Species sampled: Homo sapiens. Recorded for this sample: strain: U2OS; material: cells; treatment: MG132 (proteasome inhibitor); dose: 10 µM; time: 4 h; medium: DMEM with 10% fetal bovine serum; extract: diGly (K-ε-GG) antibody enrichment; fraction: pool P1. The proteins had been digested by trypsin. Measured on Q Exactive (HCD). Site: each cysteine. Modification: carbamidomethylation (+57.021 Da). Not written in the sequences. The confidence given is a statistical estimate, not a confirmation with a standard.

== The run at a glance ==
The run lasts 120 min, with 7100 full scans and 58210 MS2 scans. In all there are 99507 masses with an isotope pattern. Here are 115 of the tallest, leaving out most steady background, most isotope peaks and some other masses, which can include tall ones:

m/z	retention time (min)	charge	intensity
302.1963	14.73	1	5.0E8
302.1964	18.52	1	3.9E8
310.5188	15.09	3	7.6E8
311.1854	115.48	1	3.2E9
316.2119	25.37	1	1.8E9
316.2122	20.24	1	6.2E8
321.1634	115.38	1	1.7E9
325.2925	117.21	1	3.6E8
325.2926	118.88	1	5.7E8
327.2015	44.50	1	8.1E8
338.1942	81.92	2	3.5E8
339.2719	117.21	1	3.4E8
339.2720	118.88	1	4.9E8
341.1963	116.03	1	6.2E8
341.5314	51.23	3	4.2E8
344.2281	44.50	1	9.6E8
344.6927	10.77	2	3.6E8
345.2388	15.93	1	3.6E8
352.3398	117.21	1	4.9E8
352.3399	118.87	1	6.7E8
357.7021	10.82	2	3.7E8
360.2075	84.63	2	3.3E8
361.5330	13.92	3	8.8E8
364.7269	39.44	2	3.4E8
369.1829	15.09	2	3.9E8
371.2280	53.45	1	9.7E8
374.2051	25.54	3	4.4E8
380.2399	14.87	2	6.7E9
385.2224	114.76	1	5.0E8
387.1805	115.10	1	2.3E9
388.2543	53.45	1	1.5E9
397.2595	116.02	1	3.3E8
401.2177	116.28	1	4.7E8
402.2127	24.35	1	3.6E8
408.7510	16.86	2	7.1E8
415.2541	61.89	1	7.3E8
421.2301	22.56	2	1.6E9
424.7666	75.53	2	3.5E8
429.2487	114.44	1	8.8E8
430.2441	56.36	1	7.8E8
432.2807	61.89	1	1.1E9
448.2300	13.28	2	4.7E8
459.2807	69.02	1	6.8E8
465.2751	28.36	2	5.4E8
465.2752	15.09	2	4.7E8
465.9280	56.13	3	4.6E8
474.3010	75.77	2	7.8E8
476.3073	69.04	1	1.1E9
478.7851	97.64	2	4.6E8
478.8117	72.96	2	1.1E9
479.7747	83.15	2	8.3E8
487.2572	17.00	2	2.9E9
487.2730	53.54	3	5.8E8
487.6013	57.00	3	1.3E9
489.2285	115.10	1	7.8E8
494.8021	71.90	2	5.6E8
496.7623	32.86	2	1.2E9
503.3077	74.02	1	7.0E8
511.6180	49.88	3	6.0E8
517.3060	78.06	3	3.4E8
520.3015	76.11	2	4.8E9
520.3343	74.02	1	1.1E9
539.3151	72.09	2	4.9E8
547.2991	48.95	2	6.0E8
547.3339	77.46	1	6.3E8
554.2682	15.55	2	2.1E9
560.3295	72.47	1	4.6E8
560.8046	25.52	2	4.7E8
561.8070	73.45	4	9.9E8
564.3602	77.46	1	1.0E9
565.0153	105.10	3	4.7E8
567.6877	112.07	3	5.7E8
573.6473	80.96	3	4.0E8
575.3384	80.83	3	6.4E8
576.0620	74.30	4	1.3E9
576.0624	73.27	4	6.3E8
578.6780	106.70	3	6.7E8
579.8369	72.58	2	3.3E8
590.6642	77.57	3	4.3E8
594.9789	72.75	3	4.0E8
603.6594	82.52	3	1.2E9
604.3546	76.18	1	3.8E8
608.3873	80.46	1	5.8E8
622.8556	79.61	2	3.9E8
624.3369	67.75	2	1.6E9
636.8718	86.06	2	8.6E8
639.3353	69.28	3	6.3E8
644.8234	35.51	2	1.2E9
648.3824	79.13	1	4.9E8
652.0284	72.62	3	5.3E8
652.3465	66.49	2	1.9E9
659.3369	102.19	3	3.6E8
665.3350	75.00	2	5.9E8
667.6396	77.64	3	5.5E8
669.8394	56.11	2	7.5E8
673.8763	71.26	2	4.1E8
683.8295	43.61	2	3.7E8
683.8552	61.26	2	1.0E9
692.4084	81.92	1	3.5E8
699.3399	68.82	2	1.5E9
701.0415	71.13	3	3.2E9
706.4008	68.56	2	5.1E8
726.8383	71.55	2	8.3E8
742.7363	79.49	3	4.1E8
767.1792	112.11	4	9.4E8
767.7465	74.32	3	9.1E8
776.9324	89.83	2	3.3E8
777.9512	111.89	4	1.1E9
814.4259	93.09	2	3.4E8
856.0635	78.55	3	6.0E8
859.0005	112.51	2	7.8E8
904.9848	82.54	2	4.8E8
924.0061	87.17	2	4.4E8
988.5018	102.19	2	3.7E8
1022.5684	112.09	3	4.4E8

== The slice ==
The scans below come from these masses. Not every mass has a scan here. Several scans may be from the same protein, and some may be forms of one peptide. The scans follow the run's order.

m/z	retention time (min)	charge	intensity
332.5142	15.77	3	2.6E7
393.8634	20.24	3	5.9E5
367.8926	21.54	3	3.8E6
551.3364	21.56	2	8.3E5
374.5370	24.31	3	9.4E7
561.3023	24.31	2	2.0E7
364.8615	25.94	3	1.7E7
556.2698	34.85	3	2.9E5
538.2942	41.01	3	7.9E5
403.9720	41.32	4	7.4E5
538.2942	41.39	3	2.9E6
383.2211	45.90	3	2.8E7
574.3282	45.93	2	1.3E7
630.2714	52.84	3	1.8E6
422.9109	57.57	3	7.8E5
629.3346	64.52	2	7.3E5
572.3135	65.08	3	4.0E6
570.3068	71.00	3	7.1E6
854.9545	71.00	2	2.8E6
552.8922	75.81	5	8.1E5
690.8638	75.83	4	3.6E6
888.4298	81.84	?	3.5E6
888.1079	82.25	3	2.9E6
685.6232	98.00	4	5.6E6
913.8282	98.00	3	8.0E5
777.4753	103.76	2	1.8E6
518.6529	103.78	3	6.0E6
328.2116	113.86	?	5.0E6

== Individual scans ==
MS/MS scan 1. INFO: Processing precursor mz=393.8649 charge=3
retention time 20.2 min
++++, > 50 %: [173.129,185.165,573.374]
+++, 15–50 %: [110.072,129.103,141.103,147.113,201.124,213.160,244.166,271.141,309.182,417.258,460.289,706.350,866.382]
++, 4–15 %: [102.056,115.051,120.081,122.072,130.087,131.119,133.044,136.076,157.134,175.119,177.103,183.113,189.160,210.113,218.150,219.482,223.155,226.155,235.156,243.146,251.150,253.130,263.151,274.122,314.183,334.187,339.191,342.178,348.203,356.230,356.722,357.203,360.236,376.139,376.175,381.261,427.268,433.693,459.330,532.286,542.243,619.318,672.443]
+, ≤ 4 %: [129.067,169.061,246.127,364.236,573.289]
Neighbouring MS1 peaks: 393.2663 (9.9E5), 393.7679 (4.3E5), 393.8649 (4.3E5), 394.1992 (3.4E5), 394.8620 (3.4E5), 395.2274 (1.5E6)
Peak labels: 175.119 y1; 417.258 y2; 532.286 y3; 619.318 y4; 706.350 y5; 866.382 y6; 433.693 y6++; 201.124 b2; 183.113 b2-H2O; 173.129 a2; 133.044 imm(C(cam))
Candidate: ISICSSDK[GG]R 99%
From: Histone deacetylase 1 (HDAC1, Q13547)

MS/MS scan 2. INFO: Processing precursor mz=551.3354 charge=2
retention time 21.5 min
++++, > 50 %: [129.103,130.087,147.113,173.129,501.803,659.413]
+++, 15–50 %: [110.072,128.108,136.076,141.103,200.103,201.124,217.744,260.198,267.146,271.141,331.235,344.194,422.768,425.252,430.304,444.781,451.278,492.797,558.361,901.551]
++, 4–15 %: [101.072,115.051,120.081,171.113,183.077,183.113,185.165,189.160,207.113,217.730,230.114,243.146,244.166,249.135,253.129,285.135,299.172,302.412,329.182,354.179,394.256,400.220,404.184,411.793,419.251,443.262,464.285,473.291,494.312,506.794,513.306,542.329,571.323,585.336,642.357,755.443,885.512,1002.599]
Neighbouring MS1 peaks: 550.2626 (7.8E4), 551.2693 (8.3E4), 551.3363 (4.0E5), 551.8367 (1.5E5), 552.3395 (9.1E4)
Peak labels: 147.113 y1; 260.198 y2; 331.235 y3; 430.304 y4; 558.361 y5; 659.413 y6; 901.551 y7; 451.278 y7++; 1002.599 y8; 501.803 y8++; 201.124 b2; 443.262 b3; 129.103 y1-H2O; 130.087 y1-NH3; 492.797 y8-H2O++; 183.113 b2-H2O; 425.252 b3-H2O; 173.129 a2; 542.329 precursor-H2O++; 171.113 internal-VA; 230.114 internal-TQ; 299.172 internal-QVA; 329.182 internal-TQV; 344.194 internal-TK[GG]; 400.220 internal-TQVA; 571.323 internal-K[GG]TQV; 101.072 imm(Q)
Candidate: VTK[GG]TQVAIK 99%
From: Serine/threonine-protein kinase SIK1 (SIK1, P57059)

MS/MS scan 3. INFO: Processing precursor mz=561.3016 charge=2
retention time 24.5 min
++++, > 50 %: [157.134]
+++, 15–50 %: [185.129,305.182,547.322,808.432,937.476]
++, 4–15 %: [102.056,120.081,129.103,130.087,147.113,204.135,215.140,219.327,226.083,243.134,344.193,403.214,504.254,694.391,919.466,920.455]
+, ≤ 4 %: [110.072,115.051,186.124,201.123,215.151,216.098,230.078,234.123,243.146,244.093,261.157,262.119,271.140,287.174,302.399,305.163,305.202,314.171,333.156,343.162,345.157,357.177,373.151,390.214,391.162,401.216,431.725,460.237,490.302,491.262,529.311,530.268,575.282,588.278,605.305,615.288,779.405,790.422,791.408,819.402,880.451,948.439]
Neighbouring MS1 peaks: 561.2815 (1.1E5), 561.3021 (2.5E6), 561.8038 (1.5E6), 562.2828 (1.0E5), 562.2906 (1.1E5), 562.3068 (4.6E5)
Peak labels: 147.113 y1; 204.135 y2; 305.182 y3; 547.322 y4; 694.391 y5; 808.432 y6; 937.476 y7; 185.129 b2; 314.171 b3; 575.282 b5; 129.103 y1-H2O; 130.087 y1-NH3; 186.124 y2-H2O; 287.174 y3-H2O; 529.311 y4-H2O; 790.422 y6-H2O; 791.408 y6-NH3; 919.466 y7-H2O; 920.455 y7-NH3; 460.237 y7-H2O++; 157.134 a2; 215.140 internal-LE-CO; 216.098 internal-EN-CO; 226.083 internal-EN-H2O; 234.123 internal-NF-CO; 243.134 internal-LE; 244.093 internal-EN; 262.119 internal-NF; 344.193 internal-K[GG]T; 357.177 internal-LEN; 373.151 internal-ENF-H2O; 390.214 internal-FK[GG]; 391.162 internal-ENF; 401.216 internal-K[GG]TG; 491.262 internal-FK[GG]T; 504.254 internal-NFK[GG]; 605.305 internal-NFK[GG]T; 102.056 imm(E); 120.081 imm(F)
Candidate: ALENFK[GG]TGK 99%
From: Probable ATP-dependent RNA helicase DDX43 (DDX43, Q9NXZ2)

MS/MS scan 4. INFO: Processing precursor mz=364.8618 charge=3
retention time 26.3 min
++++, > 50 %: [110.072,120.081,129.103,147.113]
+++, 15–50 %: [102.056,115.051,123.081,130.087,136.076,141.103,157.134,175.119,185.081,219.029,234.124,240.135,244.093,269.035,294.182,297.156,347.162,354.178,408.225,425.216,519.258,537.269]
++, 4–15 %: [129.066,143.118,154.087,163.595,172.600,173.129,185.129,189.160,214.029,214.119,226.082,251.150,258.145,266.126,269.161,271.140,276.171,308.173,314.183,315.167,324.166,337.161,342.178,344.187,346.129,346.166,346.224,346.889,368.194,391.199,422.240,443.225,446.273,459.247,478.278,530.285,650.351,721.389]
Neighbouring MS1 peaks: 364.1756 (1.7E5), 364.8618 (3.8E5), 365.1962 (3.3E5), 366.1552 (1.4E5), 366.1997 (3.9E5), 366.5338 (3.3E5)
Peak labels: 147.113 y1; 294.182 y2; 408.225 y3; 537.269 y4; 650.351 y5; 721.389 y6; 443.225 b3; 129.103 y1-H2O; 130.087 y1-NH3; 276.171 y2-H2O; 391.199 y3-NH3; 519.258 y4-H2O; 354.178 b2-H2O; 425.216 b3-H2O; 102.056 a1; 120.081 imm(F)
Candidate: EK[GG]ALENFK 99%
From: Probable ATP-dependent RNA helicase DDX43 (DDX43, Q9NXZ2)

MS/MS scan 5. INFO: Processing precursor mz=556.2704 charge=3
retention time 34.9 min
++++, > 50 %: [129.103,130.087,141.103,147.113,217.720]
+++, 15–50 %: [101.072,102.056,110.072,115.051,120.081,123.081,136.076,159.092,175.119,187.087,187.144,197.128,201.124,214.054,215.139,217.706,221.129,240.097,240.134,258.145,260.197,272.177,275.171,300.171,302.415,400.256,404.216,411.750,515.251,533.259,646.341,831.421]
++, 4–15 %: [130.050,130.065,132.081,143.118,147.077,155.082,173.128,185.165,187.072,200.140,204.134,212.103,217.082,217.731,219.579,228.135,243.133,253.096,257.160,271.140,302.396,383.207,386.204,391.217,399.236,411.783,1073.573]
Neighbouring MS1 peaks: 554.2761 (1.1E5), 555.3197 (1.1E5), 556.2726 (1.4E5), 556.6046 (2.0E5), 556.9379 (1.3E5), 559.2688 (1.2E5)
Peak labels: 147.113 y1; 275.171 y2; 404.216 y3; 533.259 y4; 646.341 y5; 831.421 y7; 1073.573 y8; 300.171 b2; 129.103 y1-H2O; 130.087 y1-NH3; 257.160 y2-H2O; 258.145 y2-NH3; 386.204 y3-H2O; 515.251 y4-H2O; 383.207 b3-CH4SO; 272.177 a2; 101.072 imm(Q); 102.056 imm(E); 159.092 imm(W)
Candidate: LWM[Oxidation]M[Oxidation]K[GG]GQIEEQK 99%
From: Pre-mRNA-processing factor 6 (PRPF6, O94906)

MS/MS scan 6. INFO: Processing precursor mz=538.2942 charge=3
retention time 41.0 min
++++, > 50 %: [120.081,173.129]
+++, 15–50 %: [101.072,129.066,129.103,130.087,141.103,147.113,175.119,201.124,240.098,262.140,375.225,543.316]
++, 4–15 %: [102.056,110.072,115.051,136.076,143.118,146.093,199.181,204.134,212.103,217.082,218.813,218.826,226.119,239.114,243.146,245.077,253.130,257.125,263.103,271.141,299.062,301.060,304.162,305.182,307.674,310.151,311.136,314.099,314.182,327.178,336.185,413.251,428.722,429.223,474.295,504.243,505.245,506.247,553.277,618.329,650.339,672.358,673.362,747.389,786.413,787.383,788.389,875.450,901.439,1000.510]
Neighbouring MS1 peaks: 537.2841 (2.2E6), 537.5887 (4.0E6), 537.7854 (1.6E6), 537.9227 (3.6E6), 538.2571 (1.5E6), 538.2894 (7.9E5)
Peak labels: 147.113 y1; 204.134 y2; 305.182 y3; 786.413 y8; 901.439 y9; 1000.510 y10; 650.339 y12++; 201.124 b2; 129.103 y1-H2O; 130.087 y1-NH3; 173.129 a2; 413.251 internal-IGK[GG]; 110.072 imm(H)
Candidate: SLIGK[GG]VDGTSHVTGK 99%
From: Proteinase-activated receptor 2 (F2RL1, P55085)

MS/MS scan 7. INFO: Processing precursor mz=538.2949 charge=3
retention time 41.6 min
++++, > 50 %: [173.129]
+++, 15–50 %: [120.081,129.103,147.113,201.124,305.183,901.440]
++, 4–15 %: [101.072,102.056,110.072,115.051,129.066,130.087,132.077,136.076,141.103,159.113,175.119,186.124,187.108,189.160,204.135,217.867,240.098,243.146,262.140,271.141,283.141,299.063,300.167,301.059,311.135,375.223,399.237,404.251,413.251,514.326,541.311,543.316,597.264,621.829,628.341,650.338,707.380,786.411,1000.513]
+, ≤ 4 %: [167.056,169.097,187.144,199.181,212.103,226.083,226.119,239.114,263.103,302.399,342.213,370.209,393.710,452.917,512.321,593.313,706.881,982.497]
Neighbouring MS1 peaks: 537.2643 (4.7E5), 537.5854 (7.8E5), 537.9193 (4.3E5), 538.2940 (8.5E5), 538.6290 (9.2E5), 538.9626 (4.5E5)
The same precursor as scan 6. Recurring here: scan 6's b2, y1, y2, y3, y8, y9, y10 and y12++.
Peak labels: 147.113 y1; 204.135 y2; 305.183 y3; 404.251 y4; 541.311 y5; 628.341 y6; 786.411 y8; 393.710 y8++; 901.440 y9; 1000.513 y10; 621.829 y11++; 650.338 y12++; 706.881 y13++; 201.124 b2; 129.103 y1-H2O; 130.087 y1-NH3; 186.124 y2-H2O; 187.108 y2-NH3; 982.497 y10-H2O; 173.129 a2; 300.167 internal-GK[GG]; 342.213 internal-K[GG]V; 399.237 internal-GK[GG]V; 413.251 internal-IGK[GG]; 512.321 internal-IGK[GG]V; 110.072 imm(H)
Candidate: SLIGK[GG]VDGTSHVTGK 99%
From: Proteinase-activated receptor 2 (F2RL1, P55085)

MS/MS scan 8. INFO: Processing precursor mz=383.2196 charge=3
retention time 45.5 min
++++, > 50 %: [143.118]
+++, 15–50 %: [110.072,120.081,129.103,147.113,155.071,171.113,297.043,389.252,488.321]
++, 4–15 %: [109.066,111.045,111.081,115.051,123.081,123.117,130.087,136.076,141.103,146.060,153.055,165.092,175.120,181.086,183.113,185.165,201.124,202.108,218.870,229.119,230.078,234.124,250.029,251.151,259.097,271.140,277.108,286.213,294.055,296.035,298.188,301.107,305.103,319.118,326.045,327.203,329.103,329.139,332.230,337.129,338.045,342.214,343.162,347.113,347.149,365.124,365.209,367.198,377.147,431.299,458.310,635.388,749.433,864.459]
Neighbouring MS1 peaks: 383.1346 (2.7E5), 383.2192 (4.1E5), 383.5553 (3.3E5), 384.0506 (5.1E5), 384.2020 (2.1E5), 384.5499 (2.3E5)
Peak labels: 147.113 y1; 389.252 y2; 488.321 y3; 635.388 y4; 749.433 y5; 864.459 y6; 171.113 b2; 129.103 y1-H2O; 130.087 y1-NH3; 143.118 a2; 343.162 internal-IDN; 377.147 internal-DNF; 120.081 imm(F)
Candidate: AVIDNFVK[GG]K 99%
From: Probable ATP-dependent RNA helicase DDX43 (DDX43, Q9NXZ2)

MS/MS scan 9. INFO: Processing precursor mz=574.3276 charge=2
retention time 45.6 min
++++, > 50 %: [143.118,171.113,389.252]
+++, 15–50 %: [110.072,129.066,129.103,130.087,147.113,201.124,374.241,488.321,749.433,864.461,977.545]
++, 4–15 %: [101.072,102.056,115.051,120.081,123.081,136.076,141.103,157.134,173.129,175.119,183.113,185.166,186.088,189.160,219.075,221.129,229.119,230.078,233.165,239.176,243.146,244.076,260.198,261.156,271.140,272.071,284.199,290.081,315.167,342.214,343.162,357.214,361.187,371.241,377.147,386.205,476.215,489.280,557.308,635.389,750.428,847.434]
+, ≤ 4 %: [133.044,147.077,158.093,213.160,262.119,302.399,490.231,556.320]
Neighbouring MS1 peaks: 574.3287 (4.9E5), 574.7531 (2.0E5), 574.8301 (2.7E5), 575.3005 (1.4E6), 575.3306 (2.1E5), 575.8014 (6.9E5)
The same neutral mass as scan 8, at another charge and at about the same time. The peaks in common include that scan's b2, y1, y2, y3, y4, y5 and y6.
Peak labels: 147.113 y1; 389.252 y2; 488.321 y3; 635.389 y4; 749.433 y5; 864.461 y6; 977.545 y7; 489.280 y7++; 171.113 b2; 284.199 b3; 129.103 y1-H2O; 130.087 y1-NH3; 371.241 y2-H2O; 847.434 y6-NH3; 143.118 a2; 185.166 internal-VI-CO; 201.124 internal-ID-CO; 213.160 internal-VI; 229.119 internal-ID; 230.078 internal-DN; 262.119 internal-NF; 342.214 internal-VK[GG]; 343.162 internal-IDN; 361.187 internal-NFV; 377.147 internal-DNF; 476.215 internal-DNFV; 490.231 internal-IDNF; 120.081 imm(F)
Candidate: AVIDNFVK[GG]K 98%
From: Probable ATP-dependent RNA helicase DDX43 (DDX43, Q9NXZ2)

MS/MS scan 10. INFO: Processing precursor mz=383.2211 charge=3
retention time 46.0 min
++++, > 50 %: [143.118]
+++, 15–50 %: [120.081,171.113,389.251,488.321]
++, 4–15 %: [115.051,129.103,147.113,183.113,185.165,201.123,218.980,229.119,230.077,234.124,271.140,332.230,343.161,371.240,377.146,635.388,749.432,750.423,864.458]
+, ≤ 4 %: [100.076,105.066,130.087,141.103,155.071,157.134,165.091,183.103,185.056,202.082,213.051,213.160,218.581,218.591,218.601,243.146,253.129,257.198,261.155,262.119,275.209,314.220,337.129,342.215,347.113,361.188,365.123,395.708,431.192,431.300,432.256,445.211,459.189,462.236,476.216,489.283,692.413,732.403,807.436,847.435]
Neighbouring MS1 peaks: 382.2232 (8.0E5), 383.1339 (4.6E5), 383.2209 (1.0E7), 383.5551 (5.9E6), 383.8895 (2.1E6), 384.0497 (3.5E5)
Same neutral mass as scan 9, at another charge and at about the same time. Recurring here: that scan's b2, y1, y2, y3, y4, y5 and y6.
Peak labels: 147.113 y1; 389.251 y2; 488.321 y3; 635.388 y4; 749.432 y5; 864.458 y6; 171.113 b2; 129.103 y1-H2O; 130.087 y1-NH3; 371.240 y2-H2O; 732.403 y5-NH3; 847.435 y6-NH3; 143.118 a2; 185.165 internal-VI-CO; 201.123 internal-ID-CO; 202.082 internal-DN-CO; 213.160 internal-VI; 229.119 internal-ID; 230.077 internal-DN; 234.124 internal-NF-CO; 262.119 internal-NF; 314.220 internal-VK[GG]-CO; 342.215 internal-VK[GG]; 343.161 internal-IDN; 361.188 internal-NFV; 377.146 internal-DNF; 476.216 internal-DNFV; 489.283 internal-FVK[GG]; 120.081 imm(F)
Candidate: AVIDNFVK[GG]K 99%
From: Probable ATP-dependent RNA helicase DDX43 (DDX43, Q9NXZ2)

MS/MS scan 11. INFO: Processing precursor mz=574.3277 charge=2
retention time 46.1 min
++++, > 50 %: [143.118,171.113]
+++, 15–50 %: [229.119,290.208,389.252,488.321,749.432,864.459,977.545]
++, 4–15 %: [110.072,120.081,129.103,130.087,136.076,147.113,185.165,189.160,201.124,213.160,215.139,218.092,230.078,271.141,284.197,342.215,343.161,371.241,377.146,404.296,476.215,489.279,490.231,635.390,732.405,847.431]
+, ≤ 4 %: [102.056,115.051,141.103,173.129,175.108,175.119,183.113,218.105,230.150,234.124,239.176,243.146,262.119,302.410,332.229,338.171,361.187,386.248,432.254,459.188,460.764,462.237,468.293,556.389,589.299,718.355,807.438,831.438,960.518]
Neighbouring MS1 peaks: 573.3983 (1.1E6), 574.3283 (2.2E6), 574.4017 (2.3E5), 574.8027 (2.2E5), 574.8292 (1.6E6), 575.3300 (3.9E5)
Same precursor as scan 9. Recurring here: that scan's y1, y2, y3, y4, y5, y6, y7 and y7++.
Peak labels: 147.113 y1; 389.252 y2; 488.321 y3; 635.390 y4; 749.432 y5; 864.459 y6; 977.545 y7; 489.279 y7++; 171.113 b2; 284.197 b3; 129.103 y1-H2O; 130.087 y1-NH3; 371.241 y2-H2O; 732.405 y5-NH3; 847.431 y6-NH3; 960.518 y7-NH3; 143.118 a2; 185.165 internal-VI-CO; 201.124 internal-ID-CO; 213.160 internal-VI; 229.119 internal-ID; 230.078 internal-DN; 234.124 internal-NF-CO; 262.119 internal-NF; 342.215 internal-VK[GG]; 343.161 internal-IDN; 361.187 internal-NFV; 377.146 internal-DNF; 476.215 internal-DNFV; 490.231 internal-IDNF; 120.081 imm(F)
Candidate: AVIDNFVK[GG]K 99%
From: Probable ATP-dependent RNA helicase DDX43 (DDX43, Q9NXZ2)

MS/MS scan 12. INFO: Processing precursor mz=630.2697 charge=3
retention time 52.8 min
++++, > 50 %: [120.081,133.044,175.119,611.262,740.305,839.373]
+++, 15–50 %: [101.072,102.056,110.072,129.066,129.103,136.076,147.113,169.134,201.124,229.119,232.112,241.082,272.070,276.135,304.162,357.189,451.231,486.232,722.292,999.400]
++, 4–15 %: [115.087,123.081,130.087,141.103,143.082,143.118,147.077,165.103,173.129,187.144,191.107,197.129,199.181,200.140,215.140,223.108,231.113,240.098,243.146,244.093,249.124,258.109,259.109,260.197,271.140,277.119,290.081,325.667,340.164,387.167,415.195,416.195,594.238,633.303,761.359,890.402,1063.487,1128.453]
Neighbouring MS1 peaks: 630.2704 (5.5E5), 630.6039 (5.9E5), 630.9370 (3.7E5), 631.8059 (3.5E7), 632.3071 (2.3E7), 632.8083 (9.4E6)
Peak labels: 175.119 y1; 304.162 y2; 451.231 y3; 611.262 y4; 740.305 y5; 839.373 y6; 999.400 y7; 1128.453 y8; 357.189 b2; 486.232 b3; 633.303 b4; 761.359 b5; 890.402 b6; 594.238 y4-NH3; 722.292 y5-H2O; 340.164 b2-NH3; 201.124 internal-VE-CO; 229.119 internal-VE; 240.098 internal-QE-H2O; 249.124 internal-EF-CO; 258.109 internal-QE; 259.109 internal-EF-H2O; 272.070 internal-EC-H2O; 276.135 internal-FQ; 277.119 internal-EF; 290.081 internal-EC; 101.072 imm(Q); 102.056 imm(E); 120.081 imm(F); 133.044 imm(C(cam))
Candidate: NK[GG]EFQECVECFER 99%
From: Tetratricopeptide repeat protein 27 (TTC27, Q6P3X3)

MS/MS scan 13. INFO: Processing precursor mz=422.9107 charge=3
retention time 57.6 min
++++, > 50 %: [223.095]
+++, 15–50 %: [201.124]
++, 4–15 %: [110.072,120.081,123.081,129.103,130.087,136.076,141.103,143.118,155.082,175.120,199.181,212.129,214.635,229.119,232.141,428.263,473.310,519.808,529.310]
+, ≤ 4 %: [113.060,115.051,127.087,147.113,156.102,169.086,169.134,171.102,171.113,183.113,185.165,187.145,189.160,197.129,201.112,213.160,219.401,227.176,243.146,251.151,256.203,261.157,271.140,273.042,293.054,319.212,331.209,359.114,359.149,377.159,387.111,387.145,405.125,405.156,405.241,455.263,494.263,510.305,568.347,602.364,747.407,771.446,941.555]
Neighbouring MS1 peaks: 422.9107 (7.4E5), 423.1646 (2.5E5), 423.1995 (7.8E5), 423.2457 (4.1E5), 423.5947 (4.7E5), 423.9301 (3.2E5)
Peak labels: 175.120 y1; 232.141 y2; 331.209 y3; 428.263 y4; 214.635 y4++; 529.310 y5; 771.446 y6; 941.555 y8; 519.808 y9++; 229.119 b2; 201.124 a2; 510.305 internal-PGLK[GG]
Candidate: DLPGLK[GG]TPVGR 99%
From: Protein RUFY3 (RUFY3, Q7L099)

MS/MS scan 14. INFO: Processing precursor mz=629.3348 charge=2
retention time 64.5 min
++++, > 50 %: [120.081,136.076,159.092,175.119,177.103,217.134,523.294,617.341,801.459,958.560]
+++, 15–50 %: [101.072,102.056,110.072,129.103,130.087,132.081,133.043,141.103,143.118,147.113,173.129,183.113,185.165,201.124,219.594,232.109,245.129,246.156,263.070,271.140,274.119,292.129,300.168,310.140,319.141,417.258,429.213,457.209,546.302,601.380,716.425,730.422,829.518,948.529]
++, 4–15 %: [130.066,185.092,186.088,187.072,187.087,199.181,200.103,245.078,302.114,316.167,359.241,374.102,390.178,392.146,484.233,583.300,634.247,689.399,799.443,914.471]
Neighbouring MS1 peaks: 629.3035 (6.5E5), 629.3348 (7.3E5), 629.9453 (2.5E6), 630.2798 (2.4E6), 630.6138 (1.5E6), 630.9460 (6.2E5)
Peak labels: 175.119 y1; 246.156 y2; 359.241 y3; 601.380 y4; 730.422 y5; 801.459 y6; 948.529 y7; 523.294 y8++; 310.140 b3; 457.209 b4; 292.129 b3-H2O; 185.092 a2; 429.213 a4; 316.167 internal-PFA; 101.072 imm(Q); 102.056 imm(E); 120.081 imm(F)
Candidate: [Gln->pyro-Glu]-QTPFAEK[GG]LAR 99%
From: MAP kinase-activating death domain protein (MADD, Q8WXG6)

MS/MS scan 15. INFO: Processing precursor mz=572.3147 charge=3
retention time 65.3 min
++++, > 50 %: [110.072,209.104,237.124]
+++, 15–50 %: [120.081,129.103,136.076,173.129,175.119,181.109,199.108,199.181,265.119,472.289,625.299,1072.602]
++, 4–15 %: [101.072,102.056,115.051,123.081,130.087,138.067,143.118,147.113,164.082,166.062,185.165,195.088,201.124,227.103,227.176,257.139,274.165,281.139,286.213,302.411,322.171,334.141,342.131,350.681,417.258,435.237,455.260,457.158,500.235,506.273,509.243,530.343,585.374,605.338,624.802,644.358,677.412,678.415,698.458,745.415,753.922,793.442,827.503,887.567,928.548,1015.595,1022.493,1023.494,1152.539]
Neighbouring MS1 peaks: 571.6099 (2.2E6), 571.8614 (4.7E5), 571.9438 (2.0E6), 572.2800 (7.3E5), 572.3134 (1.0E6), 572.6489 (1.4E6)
Peak labels: 175.119 y1; 472.289 y4; 585.374 y5; 698.458 y6; 827.503 y7; 928.548 y8; 1072.602 y10; 605.338 y11++; 753.922 y14++; 209.104 b2; 506.273 b5; 322.171 b6++; 350.681 b7++; 509.243 b10++; 455.260 y4-NH3; 500.235 b10-H2O++; 181.109 a2; 173.129 internal-SL-CO; 195.088 internal-HG; 199.181 internal-LL-CO; 201.124 internal-SL; 227.176 internal-LL; 435.237 internal-PSLH; 102.056 imm(E); 110.072 imm(H)
Candidate: HAPSLHGSTELLPLSR 99%
From: Rab GTPase-binding effector protein 2 (RABEP2, Q9H5N1)

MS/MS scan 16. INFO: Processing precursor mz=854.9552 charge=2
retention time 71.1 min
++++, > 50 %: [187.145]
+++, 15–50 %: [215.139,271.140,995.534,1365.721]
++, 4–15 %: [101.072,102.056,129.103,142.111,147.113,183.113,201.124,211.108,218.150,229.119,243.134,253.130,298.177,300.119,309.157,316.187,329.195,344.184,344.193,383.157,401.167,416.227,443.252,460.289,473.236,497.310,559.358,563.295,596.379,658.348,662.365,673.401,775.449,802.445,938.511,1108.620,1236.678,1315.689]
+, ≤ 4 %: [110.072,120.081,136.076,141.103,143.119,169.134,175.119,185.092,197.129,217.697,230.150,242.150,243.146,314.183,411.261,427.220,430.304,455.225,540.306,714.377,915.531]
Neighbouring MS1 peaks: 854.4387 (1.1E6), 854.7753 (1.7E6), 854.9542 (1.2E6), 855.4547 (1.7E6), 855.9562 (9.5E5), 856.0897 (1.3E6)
Peak labels: 175.119 y1; 329.195 y3; 416.227 y4; 563.295 y5; 662.365 y6; 775.449 y7; 938.511 y8; 995.534 y9; 1108.620 y10; 1236.678 y11; 1365.721 y12; 344.193 b2; 473.236 b3; 714.377 b5; 455.225 b3-H2O; 101.072 imm(Q); 102.056 imm(E); 120.081 imm(F); 136.076 imm(Y)
Candidate: TK[GG]EQLGYIVFSGPR 99%
From: Insulin-degrading enzyme (IDE, P14735)

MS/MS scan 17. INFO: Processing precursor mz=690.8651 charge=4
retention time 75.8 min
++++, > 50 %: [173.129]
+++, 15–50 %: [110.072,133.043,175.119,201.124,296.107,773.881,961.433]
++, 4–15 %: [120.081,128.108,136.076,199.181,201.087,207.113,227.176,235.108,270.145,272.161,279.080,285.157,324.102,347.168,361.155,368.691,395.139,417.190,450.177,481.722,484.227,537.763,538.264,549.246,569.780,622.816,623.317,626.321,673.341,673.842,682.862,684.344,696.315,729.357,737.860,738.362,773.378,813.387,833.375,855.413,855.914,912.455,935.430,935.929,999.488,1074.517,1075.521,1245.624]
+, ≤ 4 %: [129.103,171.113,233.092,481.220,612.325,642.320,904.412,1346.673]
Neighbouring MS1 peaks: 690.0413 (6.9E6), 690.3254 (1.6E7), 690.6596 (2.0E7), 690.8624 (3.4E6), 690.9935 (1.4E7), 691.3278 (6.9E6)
Peak labels: 175.119 y1; 347.168 y3; 484.227 y4; 684.344 y6; 813.387 y7; 912.455 y8; 999.488 y9; 642.320 y12++; 368.691 b6++; 569.780 b10++; 626.321 b11++; 682.862 b12++; 110.072 imm(H)
Candidate: K[GG]AVADHLSSDLILGNISVESLHGDR 99%
From: Probable ATP-dependent RNA helicase DDX43 (DDX43, Q9NXZ2)

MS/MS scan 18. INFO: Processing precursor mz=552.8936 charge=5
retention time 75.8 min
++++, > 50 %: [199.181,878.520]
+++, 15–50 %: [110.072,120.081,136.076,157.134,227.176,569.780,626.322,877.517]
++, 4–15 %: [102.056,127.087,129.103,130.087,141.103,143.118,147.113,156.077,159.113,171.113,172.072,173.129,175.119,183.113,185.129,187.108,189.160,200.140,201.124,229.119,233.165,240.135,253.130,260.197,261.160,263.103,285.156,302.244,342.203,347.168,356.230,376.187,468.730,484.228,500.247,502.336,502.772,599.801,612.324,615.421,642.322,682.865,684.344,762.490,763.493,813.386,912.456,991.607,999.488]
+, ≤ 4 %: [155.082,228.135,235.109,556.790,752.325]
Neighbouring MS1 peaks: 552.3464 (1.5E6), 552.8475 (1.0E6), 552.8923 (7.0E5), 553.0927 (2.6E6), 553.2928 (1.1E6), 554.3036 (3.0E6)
The same neutral mass as scan 17, in a different charge state and at about the same time. Recurring here: scan 17's y1, y3, y4, y6, y7, y8, y9 and y12++.
Peak labels: 175.119 y1; 347.168 y3; 484.228 y4; 684.344 y6; 813.386 y7; 912.456 y8; 999.488 y9; 500.247 y9++; 556.790 y10++; 642.322 y12++; 569.780 b10++; 626.322 b11++; 682.865 b12++; 285.156 internal-LGN; 342.203 internal-DLI; 102.056 imm(E); 110.072 imm(H)
Candidate: K[GG]AVADHLSSDLILGNISVESLHGDR 99%
From: Probable ATP-dependent RNA helicase DDX43 (DDX43, Q9NXZ2)

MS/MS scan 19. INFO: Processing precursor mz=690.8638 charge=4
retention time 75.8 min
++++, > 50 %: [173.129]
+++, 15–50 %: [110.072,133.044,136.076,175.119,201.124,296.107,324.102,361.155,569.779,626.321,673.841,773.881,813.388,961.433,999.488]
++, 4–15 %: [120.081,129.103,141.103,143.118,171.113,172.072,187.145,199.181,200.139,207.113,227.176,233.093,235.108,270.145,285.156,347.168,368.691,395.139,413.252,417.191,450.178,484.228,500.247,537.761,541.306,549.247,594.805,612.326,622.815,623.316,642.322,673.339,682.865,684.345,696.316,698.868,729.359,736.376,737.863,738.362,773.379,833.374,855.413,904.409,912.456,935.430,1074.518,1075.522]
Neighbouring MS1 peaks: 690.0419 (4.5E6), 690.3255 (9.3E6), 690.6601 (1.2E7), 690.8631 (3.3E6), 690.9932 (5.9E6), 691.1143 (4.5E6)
Same precursor as scan 17 and at about the same time. The peaks in common include scan 17's y1, y3, y4, y6, y7, y8, y9 and y12++.
Peak labels: 175.119 y1; 347.168 y3; 484.228 y4; 684.345 y6; 813.388 y7; 912.456 y8; 999.488 y9; 500.247 y9++; 642.322 y12++; 698.868 y13++; 413.252 b3; 736.376 b6; 368.691 b6++; 569.779 b10++; 626.321 b11++; 682.865 b12++; 285.156 internal-LGN; 110.072 imm(H)
Candidate: K[GG]AVADHLSSDLILGNISVESLHGDR 99%
From: Probable ATP-dependent RNA helicase DDX43 (DDX43, Q9NXZ2)

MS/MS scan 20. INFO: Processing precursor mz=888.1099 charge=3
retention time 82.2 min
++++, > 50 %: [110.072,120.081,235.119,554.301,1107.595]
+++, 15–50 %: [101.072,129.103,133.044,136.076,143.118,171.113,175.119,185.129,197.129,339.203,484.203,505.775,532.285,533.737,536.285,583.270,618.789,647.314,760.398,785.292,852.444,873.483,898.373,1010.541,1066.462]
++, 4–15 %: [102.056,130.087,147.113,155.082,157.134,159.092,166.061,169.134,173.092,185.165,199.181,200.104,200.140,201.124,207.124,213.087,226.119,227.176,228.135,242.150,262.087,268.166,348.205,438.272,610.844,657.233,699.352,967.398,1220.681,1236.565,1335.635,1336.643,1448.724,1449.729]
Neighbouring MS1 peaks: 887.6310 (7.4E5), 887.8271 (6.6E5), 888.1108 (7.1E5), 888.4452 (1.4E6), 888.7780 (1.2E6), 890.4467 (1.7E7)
Peak labels: none made
Candidate: unidentified

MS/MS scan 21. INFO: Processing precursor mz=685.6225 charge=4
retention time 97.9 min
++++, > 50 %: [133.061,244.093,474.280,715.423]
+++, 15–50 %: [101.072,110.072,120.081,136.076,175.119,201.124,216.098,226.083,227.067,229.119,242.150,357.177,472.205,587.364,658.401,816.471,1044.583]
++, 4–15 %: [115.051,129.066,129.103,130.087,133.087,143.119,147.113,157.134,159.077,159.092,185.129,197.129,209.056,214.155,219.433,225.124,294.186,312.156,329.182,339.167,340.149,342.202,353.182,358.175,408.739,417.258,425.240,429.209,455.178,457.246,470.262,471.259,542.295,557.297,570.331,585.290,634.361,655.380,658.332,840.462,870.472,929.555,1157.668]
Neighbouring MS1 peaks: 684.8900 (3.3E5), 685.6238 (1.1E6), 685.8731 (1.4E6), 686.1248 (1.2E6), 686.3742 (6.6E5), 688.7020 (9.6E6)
Peak labels: 175.119 y1; 417.258 y2; 474.280 y3; 587.364 y4; 294.186 y4++; 658.401 y5; 715.423 y6; 816.471 y7; 408.739 y7++; 929.555 y8; 1044.583 y9; 1157.668 y10; 244.093 b2; 357.177 b3; 472.205 b4; 585.290 b5; 634.361 y11-H2O++; 226.083 b2-H2O; 227.067 b2-NH3; 339.167 b3-H2O; 340.149 b3-NH3; 455.178 b4-NH3; 216.098 a2; 329.182 a3; 557.297 a5; 129.066 internal-GA; 157.134 internal-IA-CO; 159.077 internal-TG; 185.129 internal-IA; 201.124 internal-IS; 214.155 internal-QL-CO; 229.119 internal-LD; 242.150 internal-QL; 342.202 internal-LDI; 358.175 internal-K[GG]D; 429.209 internal-AK[GG]D; 470.262 internal-QLDI; 471.259 internal-K[GG]DI; 542.295 internal-DIAK[GG]; 101.072 imm(Q)
Candidate: DQLDIAK[GG]DISQLQIDLTGALGK[GG]R 90%
From: Tetratricopeptide repeat protein 27 (TTC27, Q6P3X3)

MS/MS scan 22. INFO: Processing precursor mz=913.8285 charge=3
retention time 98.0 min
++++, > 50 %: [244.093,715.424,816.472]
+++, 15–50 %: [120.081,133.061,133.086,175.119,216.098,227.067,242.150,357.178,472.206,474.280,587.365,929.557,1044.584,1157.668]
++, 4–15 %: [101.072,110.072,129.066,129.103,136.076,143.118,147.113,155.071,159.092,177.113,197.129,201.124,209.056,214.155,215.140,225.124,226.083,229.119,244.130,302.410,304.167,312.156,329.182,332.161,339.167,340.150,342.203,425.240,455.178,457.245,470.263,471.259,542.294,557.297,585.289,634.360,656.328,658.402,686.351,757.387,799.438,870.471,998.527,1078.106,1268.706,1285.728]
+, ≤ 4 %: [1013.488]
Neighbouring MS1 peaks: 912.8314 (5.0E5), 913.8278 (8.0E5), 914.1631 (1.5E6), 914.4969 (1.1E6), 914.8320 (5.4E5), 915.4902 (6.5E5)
Same neutral mass as scan 21, at another charge and at about the same time. Shared peaks include scan 21's y3, y4, y5, y6, y7, y8, y9 and y10.
Peak labels: 175.119 y1; 474.280 y3; 587.365 y4; 658.402 y5; 715.424 y6; 816.472 y7; 929.557 y8; 1044.584 y9; 1157.668 y10; 1285.728 y11; 1078.106 y18++; 244.093 b2; 357.178 b3; 472.206 b4; 585.289 b5; 656.328 b6; 1013.488 b8; 799.438 y7-NH3; 1268.706 y11-NH3; 634.360 y11-H2O++; 226.083 b2-H2O; 227.067 b2-NH3; 339.167 b3-H2O; 340.150 b3-NH3; 455.178 b4-NH3; 216.098 a2; 329.182 a3; 557.297 a5; 129.066 internal-GA; 197.129 internal-LT-H2O; 201.124 internal-IS; 214.155 internal-QL-CO; 215.140 internal-LT; 229.119 internal-LD; 242.150 internal-QL; 342.203 internal-LDI; 457.245 internal-SQLQ; 470.263 internal-QLDI; 471.259 internal-K[GG]DI; 542.294 internal-DIAK[GG]; 101.072 imm(Q)
Candidate: DQLDIAK[GG]DISQLQIDLTGALGK[GG]R 90%
From: Tetratricopeptide repeat protein 27 (TTC27, Q6P3X3)

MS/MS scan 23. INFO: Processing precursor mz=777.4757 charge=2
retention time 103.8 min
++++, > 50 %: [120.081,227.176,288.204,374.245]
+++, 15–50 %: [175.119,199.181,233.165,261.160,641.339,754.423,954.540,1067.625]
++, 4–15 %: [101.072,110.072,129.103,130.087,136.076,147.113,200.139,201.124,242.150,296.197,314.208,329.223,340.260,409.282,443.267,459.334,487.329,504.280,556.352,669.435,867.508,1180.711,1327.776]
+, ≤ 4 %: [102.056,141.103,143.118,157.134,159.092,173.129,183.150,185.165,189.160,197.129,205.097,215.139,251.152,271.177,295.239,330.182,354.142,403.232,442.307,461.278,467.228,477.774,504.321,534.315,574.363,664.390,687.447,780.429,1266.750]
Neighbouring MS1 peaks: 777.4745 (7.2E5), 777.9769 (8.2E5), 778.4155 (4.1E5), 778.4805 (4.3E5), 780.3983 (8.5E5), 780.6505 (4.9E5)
Peak labels: 175.119 y1; 288.204 y2; 403.232 y3; 504.280 y4; 641.339 y5; 754.423 y6; 867.508 y7; 954.540 y8; 477.774 y8++; 1067.625 y9; 534.315 y9++; 1180.711 y10; 1327.776 y11; 664.390 y11++; 227.176 b2; 374.245 b3; 487.329 b4; 687.447 b6; 1266.750 b11; 271.177 y2-NH3; 669.435 b6-H2O; 199.181 a2; 459.334 a4; 173.129 internal-LS-CO; 201.124 internal-LS; 233.165 internal-LF-CO; 251.152 internal-LH; 261.160 internal-LF; 296.197 internal-LLS-H2O; 314.208 internal-LLS; 354.142 internal-HTD; 461.278 internal-FLLS; 467.228 internal-LHTD; 110.072 imm(H); 120.081 imm(F)
Candidate: LLFLLSLLHTDIR 99%
From: Chaperone Ric-8B (RIC8B, Q9NVN3)

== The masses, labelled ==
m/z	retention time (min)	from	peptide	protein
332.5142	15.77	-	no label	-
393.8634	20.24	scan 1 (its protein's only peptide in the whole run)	ISICSSDK[GG]R	HDAC1 (rests on one peptide)
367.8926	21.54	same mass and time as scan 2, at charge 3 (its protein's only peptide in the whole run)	VTK[GG]TQVAIK	SIK1 (rests on one peptide)
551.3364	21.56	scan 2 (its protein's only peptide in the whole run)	VTK[GG]TQVAIK	SIK1 (rests on one peptide)
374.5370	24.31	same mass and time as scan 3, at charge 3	ALENFK[GG]TGK	DDX43
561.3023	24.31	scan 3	ALENFK[GG]TGK	DDX43
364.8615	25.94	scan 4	EK[GG]ALENFK	DDX43
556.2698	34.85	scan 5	LWM[Oxidation]M[Oxidation]K[GG]GQIEEQK	PRPF6
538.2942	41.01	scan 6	SLIGK[GG]VDGTSHVTGK	F2RL1
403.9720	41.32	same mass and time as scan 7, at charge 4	SLIGK[GG]VDGTSHVTGK	F2RL1
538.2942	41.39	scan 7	SLIGK[GG]VDGTSHVTGK	F2RL1
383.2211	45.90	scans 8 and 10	AVIDNFVK[GG]K	DDX43
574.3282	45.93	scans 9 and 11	AVIDNFVK[GG]K	DDX43
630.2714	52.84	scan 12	NK[GG]EFQECVECFER	TTC27
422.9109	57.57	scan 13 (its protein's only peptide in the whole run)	DLPGLK[GG]TPVGR	RUFY3 (rests on one peptide)
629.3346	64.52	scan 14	[Gln->pyro-Glu]-QTPFAEK[GG]LAR	MADD
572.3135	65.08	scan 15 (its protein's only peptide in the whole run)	HAPSLHGSTELLPLSR	RABEP2 (rests on one peptide)
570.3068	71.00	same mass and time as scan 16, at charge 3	TK[GG]EQLGYIVFSGPR	IDE
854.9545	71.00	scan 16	TK[GG]EQLGYIVFSGPR	IDE
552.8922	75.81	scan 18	K[GG]AVADHLSSDLILGNISVESLHGDR	DDX43
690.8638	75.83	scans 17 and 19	K[GG]AVADHLSSDLILGNISVESLHGDR	DDX43
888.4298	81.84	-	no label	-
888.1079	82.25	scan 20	no label	-
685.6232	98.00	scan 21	DQLDIAK[GG]DISQLQIDLTGALGK[GG]R	TTC27
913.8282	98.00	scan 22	DQLDIAK[GG]DISQLQIDLTGALGK[GG]R	TTC27
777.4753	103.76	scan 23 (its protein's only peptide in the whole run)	LLFLLSLLHTDIR	RIC8B (rests on one peptide)
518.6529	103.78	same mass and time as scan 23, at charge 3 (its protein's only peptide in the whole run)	LLFLLSLLHTDIR	RIC8B (rests on one peptide)
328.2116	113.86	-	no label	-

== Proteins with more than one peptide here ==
- Scans 3, 4, 8, 9, 10, 11, 17, 18 and 19: 4 peptides of Probable ATP-dependent RNA helicase DDX43 (DDX43, Q9NXZ2). These scans cover residues 126-134, 497-521 and 527-537 of its 648 residues.
- Scans 12, 21 and 22: 2 peptides of Tetratricopeptide repeat protein 27 (TTC27, Q6P3X3). These scans cover residues 252-274 and 540-552 of its 843 residues.